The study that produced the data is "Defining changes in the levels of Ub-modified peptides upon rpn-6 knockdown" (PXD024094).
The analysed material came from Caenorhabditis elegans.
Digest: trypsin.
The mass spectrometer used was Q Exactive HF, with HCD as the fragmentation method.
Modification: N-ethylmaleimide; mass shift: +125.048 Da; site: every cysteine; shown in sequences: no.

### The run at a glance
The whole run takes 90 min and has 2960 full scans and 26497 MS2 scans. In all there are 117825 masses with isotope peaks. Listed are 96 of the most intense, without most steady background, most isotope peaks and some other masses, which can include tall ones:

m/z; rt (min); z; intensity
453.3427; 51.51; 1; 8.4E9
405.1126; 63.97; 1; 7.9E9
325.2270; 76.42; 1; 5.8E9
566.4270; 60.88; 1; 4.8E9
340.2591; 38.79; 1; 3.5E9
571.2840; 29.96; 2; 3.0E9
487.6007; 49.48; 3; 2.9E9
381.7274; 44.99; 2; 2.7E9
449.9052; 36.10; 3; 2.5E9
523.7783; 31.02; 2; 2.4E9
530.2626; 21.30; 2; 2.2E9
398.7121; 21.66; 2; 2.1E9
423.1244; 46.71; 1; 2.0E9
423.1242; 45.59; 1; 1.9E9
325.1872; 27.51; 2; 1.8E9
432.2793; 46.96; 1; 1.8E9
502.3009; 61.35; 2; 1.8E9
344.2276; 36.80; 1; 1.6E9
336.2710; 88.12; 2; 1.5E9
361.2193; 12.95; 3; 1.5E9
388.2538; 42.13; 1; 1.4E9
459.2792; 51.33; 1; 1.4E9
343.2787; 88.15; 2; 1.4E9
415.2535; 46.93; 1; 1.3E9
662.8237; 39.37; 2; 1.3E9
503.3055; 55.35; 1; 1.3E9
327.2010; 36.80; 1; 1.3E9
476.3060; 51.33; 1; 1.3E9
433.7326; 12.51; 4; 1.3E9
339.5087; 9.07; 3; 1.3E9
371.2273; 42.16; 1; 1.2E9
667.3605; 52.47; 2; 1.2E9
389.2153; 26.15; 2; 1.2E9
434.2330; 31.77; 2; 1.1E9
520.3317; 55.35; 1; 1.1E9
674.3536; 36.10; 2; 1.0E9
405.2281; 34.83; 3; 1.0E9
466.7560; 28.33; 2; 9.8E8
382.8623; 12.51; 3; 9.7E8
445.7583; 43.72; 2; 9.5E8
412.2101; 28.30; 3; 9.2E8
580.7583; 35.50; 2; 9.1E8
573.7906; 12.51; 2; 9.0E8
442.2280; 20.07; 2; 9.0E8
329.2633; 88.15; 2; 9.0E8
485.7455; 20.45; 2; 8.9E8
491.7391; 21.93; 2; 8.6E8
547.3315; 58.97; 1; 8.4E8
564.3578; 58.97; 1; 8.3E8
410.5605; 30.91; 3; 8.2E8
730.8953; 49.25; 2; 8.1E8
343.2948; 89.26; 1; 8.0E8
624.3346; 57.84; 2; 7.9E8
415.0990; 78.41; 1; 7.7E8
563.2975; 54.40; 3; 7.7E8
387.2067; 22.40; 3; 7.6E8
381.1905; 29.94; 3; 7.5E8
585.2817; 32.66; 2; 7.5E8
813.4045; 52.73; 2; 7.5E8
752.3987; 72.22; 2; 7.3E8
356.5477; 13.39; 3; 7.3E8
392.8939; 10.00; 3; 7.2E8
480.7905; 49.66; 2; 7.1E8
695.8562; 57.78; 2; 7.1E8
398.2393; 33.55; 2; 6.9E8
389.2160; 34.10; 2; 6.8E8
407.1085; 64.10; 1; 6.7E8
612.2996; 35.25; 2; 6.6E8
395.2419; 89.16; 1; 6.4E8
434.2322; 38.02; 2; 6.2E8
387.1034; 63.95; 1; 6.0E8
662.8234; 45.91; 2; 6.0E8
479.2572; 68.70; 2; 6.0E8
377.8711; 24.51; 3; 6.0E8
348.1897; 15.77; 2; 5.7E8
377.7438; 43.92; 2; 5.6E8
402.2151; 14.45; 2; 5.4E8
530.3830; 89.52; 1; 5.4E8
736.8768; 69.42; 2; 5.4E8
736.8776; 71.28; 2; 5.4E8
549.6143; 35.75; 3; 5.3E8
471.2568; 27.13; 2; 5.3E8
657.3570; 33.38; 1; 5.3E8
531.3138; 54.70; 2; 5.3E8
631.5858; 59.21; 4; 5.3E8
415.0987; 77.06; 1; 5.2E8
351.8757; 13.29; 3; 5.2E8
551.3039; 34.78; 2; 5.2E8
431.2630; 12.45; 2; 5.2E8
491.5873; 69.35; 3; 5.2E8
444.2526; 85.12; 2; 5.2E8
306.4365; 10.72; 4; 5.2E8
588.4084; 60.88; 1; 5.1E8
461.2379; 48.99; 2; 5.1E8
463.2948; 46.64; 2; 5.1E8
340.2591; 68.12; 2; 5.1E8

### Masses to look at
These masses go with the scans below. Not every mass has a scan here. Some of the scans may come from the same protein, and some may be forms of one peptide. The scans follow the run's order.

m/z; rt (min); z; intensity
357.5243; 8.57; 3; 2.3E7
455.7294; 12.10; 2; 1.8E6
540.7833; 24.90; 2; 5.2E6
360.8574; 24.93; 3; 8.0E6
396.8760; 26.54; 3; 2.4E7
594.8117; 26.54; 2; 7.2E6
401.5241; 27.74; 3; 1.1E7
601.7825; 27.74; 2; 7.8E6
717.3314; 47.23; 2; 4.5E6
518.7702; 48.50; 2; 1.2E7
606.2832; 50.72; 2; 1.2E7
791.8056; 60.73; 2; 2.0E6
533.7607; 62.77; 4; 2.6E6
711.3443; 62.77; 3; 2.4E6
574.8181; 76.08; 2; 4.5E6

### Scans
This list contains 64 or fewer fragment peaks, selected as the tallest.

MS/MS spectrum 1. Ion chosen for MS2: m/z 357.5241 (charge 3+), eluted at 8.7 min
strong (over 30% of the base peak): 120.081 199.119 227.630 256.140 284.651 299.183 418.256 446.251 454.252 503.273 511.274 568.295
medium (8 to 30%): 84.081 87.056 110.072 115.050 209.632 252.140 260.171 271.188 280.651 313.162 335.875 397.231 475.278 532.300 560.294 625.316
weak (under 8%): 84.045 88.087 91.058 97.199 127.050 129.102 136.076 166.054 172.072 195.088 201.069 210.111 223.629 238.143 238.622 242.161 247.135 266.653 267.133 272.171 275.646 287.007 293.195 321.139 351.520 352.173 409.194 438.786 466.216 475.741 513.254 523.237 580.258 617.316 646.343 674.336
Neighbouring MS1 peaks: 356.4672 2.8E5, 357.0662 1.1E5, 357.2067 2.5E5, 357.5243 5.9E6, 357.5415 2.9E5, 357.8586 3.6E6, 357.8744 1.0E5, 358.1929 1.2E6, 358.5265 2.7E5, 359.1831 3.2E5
Proposed sequence: no peptide assigned

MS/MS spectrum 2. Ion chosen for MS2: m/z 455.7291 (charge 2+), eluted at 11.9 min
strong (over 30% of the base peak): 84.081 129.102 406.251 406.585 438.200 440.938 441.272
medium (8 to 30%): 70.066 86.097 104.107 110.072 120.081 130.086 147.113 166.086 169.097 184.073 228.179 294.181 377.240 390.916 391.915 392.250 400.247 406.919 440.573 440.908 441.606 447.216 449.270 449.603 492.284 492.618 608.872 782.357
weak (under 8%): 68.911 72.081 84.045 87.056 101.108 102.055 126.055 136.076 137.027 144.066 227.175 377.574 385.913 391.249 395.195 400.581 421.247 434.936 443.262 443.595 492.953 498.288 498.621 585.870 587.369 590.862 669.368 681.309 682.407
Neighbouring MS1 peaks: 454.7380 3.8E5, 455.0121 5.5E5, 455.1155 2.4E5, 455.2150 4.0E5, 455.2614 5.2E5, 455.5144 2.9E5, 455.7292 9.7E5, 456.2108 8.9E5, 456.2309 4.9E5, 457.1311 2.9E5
Proposed sequence: KTEEEFK
P(correct): 0.65
Next best: none
Protein: Fatty-acid and retinol-binding protein 2 (far-2, P34383), if the peptide is right
Fragment assignments: 147.11 y1+ | 294.18 y2+ | 681.31 y5+ | 782.36 y6+ | 129.10 y1-H2O+ | 130.09 y1-NH3+ | 101.11 a1+ | 447.22 parent-NH3++ | 84.05 immonium E-H2O | 84.08 immonium K-NH3 | 102.06 immonium E | 120.08 immonium F

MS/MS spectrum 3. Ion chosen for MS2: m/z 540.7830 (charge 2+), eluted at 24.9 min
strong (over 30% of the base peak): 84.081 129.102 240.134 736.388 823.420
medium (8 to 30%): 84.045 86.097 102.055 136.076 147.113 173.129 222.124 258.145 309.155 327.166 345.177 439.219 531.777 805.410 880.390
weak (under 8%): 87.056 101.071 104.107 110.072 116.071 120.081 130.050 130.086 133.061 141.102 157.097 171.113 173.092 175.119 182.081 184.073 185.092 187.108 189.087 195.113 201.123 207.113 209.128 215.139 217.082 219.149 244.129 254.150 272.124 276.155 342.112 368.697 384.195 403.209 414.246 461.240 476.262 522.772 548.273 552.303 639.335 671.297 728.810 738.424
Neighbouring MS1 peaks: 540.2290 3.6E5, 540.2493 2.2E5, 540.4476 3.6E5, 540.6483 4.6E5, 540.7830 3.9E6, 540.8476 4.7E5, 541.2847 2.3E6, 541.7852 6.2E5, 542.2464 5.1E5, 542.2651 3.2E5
Proposed sequence: EKSPSLYEK
P(correct): 0.99
Next best: none
Protein: Fatty-acid and retinol-binding protein 2 (far-2, P34383)
Fragment assignments: 147.11 y1+ | 276.16 y2+ | 439.22 y3+ | 552.30 y4+ | 639.34 y5+ | 736.39 y6+ | 368.70 y6++ | 823.42 y7+ | 476.26 y8++ | 258.15 b2+ | 345.18 b3+ | 805.41 b7+ | 403.21 b7++ | 129.10 y1-H2O+ | 130.09 y1-NH3+ | 240.13 b2-H2O+ | 327.17 b3-H2O+ | 102.06 a1+ | 531.78 parent-H2O++ | 157.10 int(SP-CO) | 173.13 int(SL-CO) | 185.09 int(SP) | 201.12 int(SL) | 272.12 int(SPS) | 461.24 int(PSLY) | 84.05 immonium E-H2O | 84.08 immonium K-NH3 | 86.10 immonium L/I | 136.08 immonium Y

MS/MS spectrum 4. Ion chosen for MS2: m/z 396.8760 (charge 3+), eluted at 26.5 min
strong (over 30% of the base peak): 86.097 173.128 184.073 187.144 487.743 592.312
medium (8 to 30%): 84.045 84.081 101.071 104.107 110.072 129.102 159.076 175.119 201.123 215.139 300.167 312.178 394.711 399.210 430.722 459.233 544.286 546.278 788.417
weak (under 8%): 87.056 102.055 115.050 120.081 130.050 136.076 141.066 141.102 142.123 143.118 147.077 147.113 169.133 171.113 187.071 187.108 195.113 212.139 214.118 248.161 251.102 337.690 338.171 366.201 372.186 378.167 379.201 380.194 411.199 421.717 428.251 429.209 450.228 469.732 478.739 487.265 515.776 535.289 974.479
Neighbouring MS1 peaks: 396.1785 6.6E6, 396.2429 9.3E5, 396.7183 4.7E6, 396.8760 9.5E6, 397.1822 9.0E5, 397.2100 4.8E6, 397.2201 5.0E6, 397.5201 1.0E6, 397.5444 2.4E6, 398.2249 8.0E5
Proposed sequence: TLGEK(+114.04)FSHR
P(correct): 0.99
Next best: none
Protein: LDL receptor repeat-containing protein egg-1 (egg-1, Q09967)
Fragment assignments: 175.12 y1+ | 312.18 y2+ | 399.21 y3+ | 546.28 y4+ | 788.42 y5+ | 394.71 y5++ | 459.23 y6++ | 974.48 y7+ | 487.74 y7++ | 544.29 y8++ | 215.14 b2+ | 450.23 y6-H2O++ | 478.74 y7-H2O++ | 187.14 a2+ | 143.12 int(LG-CO) | 159.08 int(GE-CO) | 171.11 int(LG) | 187.07 int(GE) | 372.19 int(EK(+114.04)) | 411.20 int(GEK(+114.04)-H2O) | 429.21 int(GEK(+114.04)) | 84.05 immonium E-H2O | 86.10 immonium L/I | 102.06 immonium E | 110.07 immonium H | 120.08 immonium F

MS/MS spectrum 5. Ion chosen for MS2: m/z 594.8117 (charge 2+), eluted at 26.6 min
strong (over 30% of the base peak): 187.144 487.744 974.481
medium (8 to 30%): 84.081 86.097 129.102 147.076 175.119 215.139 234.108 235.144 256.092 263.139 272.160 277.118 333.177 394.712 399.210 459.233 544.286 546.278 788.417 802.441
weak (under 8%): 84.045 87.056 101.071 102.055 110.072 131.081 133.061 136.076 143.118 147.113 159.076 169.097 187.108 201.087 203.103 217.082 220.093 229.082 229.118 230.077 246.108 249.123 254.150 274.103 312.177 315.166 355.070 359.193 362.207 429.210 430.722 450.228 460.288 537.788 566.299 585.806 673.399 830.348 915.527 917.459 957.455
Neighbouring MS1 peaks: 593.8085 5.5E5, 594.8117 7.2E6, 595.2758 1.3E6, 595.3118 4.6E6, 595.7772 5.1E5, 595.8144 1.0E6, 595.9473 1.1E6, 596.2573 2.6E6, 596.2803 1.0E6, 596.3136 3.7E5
Same neutral mass as scan 4, in a different charge state and at about the same time. Shared peaks include that scan's y3+, y4+, y5+, y5++, y6++, y7+, y7++ and y8++.
Proposed sequence: TLGEK(+114.04)FSHR
P(correct): 0.99
Next best: none
Protein: LDL receptor repeat-containing protein egg-1 (egg-1, Q09967)
Fragment assignments: 175.12 y1+ | 312.18 y2+ | 399.21 y3+ | 546.28 y4+ | 788.42 y5+ | 394.71 y5++ | 917.46 y6+ | 459.23 y6++ | 974.48 y7+ | 487.74 y7++ | 544.29 y8++ | 215.14 b2+ | 272.16 b3+ | 450.23 y6-H2O++ | 957.46 y7-NH3+ | 254.15 b3-H2O+ | 187.14 a2+ | 585.81 parent-H2O++ | 429.21 int(GEK(+114.04)) | 84.05 immonium E-H2O | 86.10 immonium L/I | 102.06 immonium E | 110.07 immonium H

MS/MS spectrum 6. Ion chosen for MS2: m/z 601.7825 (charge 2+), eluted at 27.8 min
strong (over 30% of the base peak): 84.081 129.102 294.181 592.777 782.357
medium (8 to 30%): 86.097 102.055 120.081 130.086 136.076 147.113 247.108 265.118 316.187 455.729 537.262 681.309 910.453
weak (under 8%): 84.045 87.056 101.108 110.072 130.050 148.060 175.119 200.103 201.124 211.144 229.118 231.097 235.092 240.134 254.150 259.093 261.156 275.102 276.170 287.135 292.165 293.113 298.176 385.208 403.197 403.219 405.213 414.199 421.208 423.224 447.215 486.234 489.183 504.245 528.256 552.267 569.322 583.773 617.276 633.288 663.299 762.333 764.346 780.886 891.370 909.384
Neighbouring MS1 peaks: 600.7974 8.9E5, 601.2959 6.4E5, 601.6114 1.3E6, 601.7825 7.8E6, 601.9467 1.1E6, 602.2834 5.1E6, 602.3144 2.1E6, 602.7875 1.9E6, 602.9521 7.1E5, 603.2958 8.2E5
Proposed sequence: EYKTEEEFK
P(correct): 0.99
Next best: none
Protein: Fatty-acid and retinol-binding protein 2 (far-2, P34383)
Fragment assignments: 147.11 y1+ | 294.18 y2+ | 423.22 y3+ | 552.27 y4+ | 681.31 y5+ | 782.36 y6+ | 910.45 y7+ | 455.73 y7++ | 537.26 y8++ | 293.11 b2+ | 421.21 b3+ | 909.38 b7+ | 129.10 y1-H2O+ | 130.09 y1-NH3+ | 276.17 y2-H2O+ | 405.21 y3-H2O+ | 663.30 y5-H2O+ | 764.35 y6-H2O+ | 447.22 y7-NH3++ | 528.26 y8-H2O++ | 275.10 b2-H2O+ | 403.20 b3-H2O+ | 504.25 b4-H2O+ | 633.29 b5-H2O+ | 762.33 b6-H2O+ | 891.37 b7-H2O+ | 102.06 a1+ | 265.12 a2+ | 592.78 parent-H2O++ | 231.10 int(TE) | 259.09 int(EE) | 292.17 int(YK) | 489.18 int(TEEE) | 84.05 immonium E-H2O | 84.08 immonium K-NH3 | 101.11 immonium K | 120.08 immonium F | 136.08 immonium Y

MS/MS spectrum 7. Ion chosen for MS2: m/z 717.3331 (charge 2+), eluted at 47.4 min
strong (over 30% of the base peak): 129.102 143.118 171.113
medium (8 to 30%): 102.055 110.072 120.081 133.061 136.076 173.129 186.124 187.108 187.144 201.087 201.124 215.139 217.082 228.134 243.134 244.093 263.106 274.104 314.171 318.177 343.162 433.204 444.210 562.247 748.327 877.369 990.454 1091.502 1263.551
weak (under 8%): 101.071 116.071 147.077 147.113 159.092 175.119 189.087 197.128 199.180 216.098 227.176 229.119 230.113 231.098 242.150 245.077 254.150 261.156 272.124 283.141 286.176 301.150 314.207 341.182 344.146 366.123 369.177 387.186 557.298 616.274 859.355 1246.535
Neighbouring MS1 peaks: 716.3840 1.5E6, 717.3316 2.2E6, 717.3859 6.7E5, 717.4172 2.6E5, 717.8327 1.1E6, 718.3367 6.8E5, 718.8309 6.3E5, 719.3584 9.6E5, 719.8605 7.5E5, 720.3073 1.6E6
Proposed sequence: AVGDTIEWEDGKN
P(correct): 0.99
Next best: none
Protein: Nucleosome assembly protein 1-like 1 (nap-1, Q19007)
Fragment assignments: 133.06 y1+ | 261.16 y2+ | 318.18 y3+ | 433.20 y4+ | 562.25 y5+ | 748.33 y6+ | 877.37 y7+ | 990.45 y8+ | 1091.50 y9+ | 1263.55 y11+ | 171.11 b2+ | 228.13 b3+ | 343.16 b4+ | 444.21 b5+ | 557.30 b6+ | 301.15 y3-NH3+ | 859.36 y7-H2O+ | 1246.54 y11-NH3+ | 143.12 a2+ | 186.12 int(GK) | 187.14 int(TI-CO) | 189.09 int(DT-CO) | 197.13 int(TI-H2O) | 215.14 int(TI) | 217.08 int(DT) | 243.13 int(IE) | 245.08 int(ED) | 272.12 int(VGD) | 274.10 int(GDT) | 387.19 int(GDTI) | 102.06 immonium E | 159.09 immonium W

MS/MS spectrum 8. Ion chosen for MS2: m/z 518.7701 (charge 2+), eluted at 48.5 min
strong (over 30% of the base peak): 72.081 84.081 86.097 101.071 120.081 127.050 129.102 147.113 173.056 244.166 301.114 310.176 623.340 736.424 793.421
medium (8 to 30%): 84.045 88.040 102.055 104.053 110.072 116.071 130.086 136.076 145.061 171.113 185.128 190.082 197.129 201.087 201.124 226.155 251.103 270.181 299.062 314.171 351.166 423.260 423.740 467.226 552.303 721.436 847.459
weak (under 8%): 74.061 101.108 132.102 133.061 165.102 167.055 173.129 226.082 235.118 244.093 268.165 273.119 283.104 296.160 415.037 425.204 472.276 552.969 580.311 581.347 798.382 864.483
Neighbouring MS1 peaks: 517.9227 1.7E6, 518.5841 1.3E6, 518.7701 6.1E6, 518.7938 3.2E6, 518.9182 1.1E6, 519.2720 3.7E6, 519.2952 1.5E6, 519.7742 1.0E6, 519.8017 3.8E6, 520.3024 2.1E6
Proposed sequence: GDQLAELYK
P(correct): 0.99
Next best: none
Protein: Nucleosome assembly protein 1-like 1 (nap-1, Q19007)
Fragment assignments: 147.11 y1+ | 310.18 y2+ | 423.26 y3+ | 552.30 y4+ | 623.34 y5+ | 736.42 y6+ | 864.48 y7+ | 173.06 b2+ | 301.11 b3+ | 129.10 y1-H2O+ | 130.09 y1-NH3+ | 847.46 y7-NH3+ | 423.74 y7-H2O++ | 283.10 b3-H2O+ | 467.23 b5-H2O+ | 145.06 a2+ | 273.12 a3+ | 296.16 int(LAE-H2O) | 314.17 int(LAE) | 84.05 immonium E-H2O | 84.08 immonium K-NH3 | 86.10 immonium L/I | 88.04 immonium D | 101.07 immonium Q | 101.11 immonium K | 102.06 immonium E | 136.08 immonium Y

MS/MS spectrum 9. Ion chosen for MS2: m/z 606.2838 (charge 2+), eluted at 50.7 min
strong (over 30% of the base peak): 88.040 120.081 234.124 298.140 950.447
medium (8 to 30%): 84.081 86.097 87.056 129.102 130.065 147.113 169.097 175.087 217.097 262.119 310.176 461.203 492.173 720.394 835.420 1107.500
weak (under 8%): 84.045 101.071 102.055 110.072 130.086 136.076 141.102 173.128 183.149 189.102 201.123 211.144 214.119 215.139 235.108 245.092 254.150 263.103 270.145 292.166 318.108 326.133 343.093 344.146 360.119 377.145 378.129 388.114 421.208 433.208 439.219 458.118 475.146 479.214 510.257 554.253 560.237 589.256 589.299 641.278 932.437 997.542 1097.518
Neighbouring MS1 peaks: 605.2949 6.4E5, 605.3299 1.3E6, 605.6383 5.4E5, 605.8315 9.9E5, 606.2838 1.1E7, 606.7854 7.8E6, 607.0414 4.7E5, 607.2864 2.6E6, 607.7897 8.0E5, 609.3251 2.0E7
Proposed sequence: NFDDIPAEYK
P(correct): 0.99
Next best: none
Protein: Fatty-acid and retinol-binding protein 2 (far-2, P34383)
Fragment assignments: 147.11 y1+ | 310.18 y2+ | 439.22 y3+ | 510.26 y4+ | 720.39 y6+ | 835.42 y7+ | 950.45 y8+ | 1097.52 y9+ | 262.12 b2+ | 377.15 b3+ | 492.17 b4+ | 129.10 y1-H2O+ | 130.09 y1-NH3+ | 292.17 y2-H2O+ | 421.21 y3-H2O+ | 589.30 y5-H2O+ | 932.44 y8-H2O+ | 245.09 b2-NH3+ | 360.12 b3-NH3+ | 475.15 b4-NH3+ | 87.06 a1+ | 234.12 a2+ | 141.10 int(PA-CO) | 169.10 int(PA) | 183.15 int(IP-CO) | 211.14 int(IP) | 235.11 int(FD-CO) | 263.10 int(FD) | 298.14 int(PAE) | 344.15 int(DDI) | 378.13 int(FDD) | 461.20 int(PAEY) | 84.05 immonium E-H2O | 84.08 immonium K-NH3 | 86.10 immonium L/I | 88.04 immonium D | 102.06 immonium E | 120.08 immonium F | 136.08 immonium Y

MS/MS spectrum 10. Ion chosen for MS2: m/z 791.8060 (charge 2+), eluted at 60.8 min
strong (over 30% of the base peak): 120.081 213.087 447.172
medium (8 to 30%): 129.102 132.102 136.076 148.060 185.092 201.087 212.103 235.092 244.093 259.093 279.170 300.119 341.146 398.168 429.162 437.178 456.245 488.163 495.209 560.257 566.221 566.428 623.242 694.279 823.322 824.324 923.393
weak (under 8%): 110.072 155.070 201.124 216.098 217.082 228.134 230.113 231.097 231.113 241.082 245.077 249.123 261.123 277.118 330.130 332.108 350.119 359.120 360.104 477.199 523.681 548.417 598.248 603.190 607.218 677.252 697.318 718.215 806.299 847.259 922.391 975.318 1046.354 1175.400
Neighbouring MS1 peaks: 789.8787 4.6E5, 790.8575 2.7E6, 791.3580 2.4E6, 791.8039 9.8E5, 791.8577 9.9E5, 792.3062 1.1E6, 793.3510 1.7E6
Proposed sequence: NEDEDDEQAEEFL
P(correct): 0.99
Next best: none
Protein: Nucleosome assembly protein 1-like 1 (nap-1, Q19007)
Fragment assignments: 132.10 y1+ | 279.17 y2+ | 244.09 b2+ | 359.12 b3+ | 488.16 b4+ | 603.19 b5+ | 718.22 b6+ | 847.26 b7+ | 975.32 b8+ | 1046.35 b9+ | 1175.40 b10+ | 216.10 a2+ | 330.13 int(AEE) | 360.10 int(DED) | 477.20 int(AEEF) | 120.08 immonium F

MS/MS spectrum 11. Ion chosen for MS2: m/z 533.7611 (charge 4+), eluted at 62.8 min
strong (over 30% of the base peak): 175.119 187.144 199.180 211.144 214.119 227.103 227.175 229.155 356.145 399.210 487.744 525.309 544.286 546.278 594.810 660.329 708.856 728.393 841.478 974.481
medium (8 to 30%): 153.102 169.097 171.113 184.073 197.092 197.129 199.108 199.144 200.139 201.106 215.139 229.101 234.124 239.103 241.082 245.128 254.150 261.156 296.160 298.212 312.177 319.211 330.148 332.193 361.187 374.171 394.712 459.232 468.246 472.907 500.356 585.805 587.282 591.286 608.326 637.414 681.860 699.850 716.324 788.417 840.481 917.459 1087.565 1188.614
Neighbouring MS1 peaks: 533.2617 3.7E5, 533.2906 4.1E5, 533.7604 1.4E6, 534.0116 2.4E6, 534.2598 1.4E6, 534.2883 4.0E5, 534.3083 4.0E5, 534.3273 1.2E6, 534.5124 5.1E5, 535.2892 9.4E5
Compared with scan 5, this peptide measures about 943.41 Da heavier. Recurring here: scan 5's y4+, y5+, y5++, y6+, y6++, y7+, y7++ and y8++.
Proposed sequence: VNFPEEPMTLGEK(+114.04)FSHR
P(correct): 0.99
Next best: none
Protein: LDL receptor repeat-containing protein egg-1 (egg-1, Q09967)
Fragment assignments: 175.12 y1+ | 312.18 y2+ | 399.21 y3+ | 546.28 y4+ | 788.42 y5+ | 394.71 y5++ | 917.46 y6+ | 459.23 y6++ | 974.48 y7+ | 487.74 y7++ | 1087.57 y8+ | 544.29 y8++ | 1188.61 y9+ | 594.81 y9++ | 660.33 y10++ | 708.86 y11++ | 472.91 y11+++ | 591.29 y14+++ | 214.12 b2+ | 361.19 b3+ | 587.28 b5+ | 716.32 b6+ | 585.81 y9-H2O++ | 699.85 y11-H2O++ | 197.09 b2-NH3+ | 171.11 int(LG) | 187.14 int(TL-CO) | 197.13 int(TL-H2O) | 199.11 int(PE-CO) | 201.11 int(PM-CO) | 215.14 int(TL) | 227.10 int(PE) | 229.10 int(PM) | 245.13 int(FP) | 330.15 int(PMT) | 356.15 int(PEE) | 374.17 int(FPE)

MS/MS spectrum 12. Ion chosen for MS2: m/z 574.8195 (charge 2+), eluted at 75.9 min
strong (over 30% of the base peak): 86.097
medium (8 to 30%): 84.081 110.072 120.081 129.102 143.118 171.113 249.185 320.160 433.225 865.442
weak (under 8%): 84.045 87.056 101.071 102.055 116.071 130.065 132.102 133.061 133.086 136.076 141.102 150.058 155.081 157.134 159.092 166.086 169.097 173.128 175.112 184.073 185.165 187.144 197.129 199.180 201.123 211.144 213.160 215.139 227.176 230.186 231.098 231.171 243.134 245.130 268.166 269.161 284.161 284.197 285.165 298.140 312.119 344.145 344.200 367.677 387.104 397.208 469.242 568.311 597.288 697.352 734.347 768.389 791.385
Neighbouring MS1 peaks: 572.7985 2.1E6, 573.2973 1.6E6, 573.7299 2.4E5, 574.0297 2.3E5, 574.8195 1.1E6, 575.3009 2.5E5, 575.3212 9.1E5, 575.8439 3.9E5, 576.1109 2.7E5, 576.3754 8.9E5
Proposed sequence: GLIPAEVAEHL
P(correct): 0.99
Next best: none
Protein: Fatty-acid and retinol-binding protein 2 (far-2, P34383)
Fragment assignments: 132.10 y1+ | 269.16 y2+ | 469.24 y4+ | 568.31 y5+ | 697.35 y6+ | 768.39 y7+ | 865.44 y8+ | 433.23 y8++ | 171.11 b2+ | 284.20 b3+ | 143.12 a2+ | 141.10 int(PA-CO) | 169.10 int(PA) | 199.18 int(LI-CO) | 211.14 int(IP) | 227.18 int(LI) | 298.14 int(PAE) | 397.21 int(PAEV) | 597.29 int(PAEVAE) | 84.05 immonium E-H2O | 86.10 immonium L/I | 102.06 immonium E | 110.07 immonium H

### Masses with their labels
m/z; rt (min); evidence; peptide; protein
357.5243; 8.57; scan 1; no label; -
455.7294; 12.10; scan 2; KTEEEFK (uncertain); far-2, if the peptide is right
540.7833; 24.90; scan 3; EKSPSLYEK; far-2
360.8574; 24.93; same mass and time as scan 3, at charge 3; EKSPSLYEK; far-2
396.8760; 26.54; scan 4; TLGEK(+114.04)FSHR; egg-1
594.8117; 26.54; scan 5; TLGEK(+114.04)FSHR; egg-1
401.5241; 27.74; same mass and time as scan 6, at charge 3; EYKTEEEFK; far-2
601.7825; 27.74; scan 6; EYKTEEEFK; far-2
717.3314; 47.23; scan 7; AVGDTIEWEDGKN; nap-1
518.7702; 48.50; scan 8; GDQLAELYK; nap-1
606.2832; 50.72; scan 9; NFDDIPAEYK; far-2
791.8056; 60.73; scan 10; NEDEDDEQAEEFL; nap-1
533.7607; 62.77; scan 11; VNFPEEPMTLGEK(+114.04)FSHR; egg-1
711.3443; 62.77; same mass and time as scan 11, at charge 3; VNFPEEPMTLGEK(+114.04)FSHR; egg-1
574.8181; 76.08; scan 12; GLIPAEVAEHL; far-2

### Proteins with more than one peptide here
- Scans 3, 6, 9 and 12: 4 peptides of Fatty-acid and retinol-binding protein 2 (far-2, P34383). These scans cover residues 26-46, 66-74 and 79-87 of its 182 residues. Scan 2 may belong here too.
- Scans 4, 5 and 11: 2 peptides of LDL receptor repeat-containing protein egg-1 (egg-1, Q09967). These scans cover residues 11-27 of its 551 residues.
- Scans 7, 8 and 10: 3 peptides of Nucleosome assembly protein 1-like 1 (nap-1, Q19007). These scans cover residues 94-102, 199-211 and 254-266 of its 316 residues.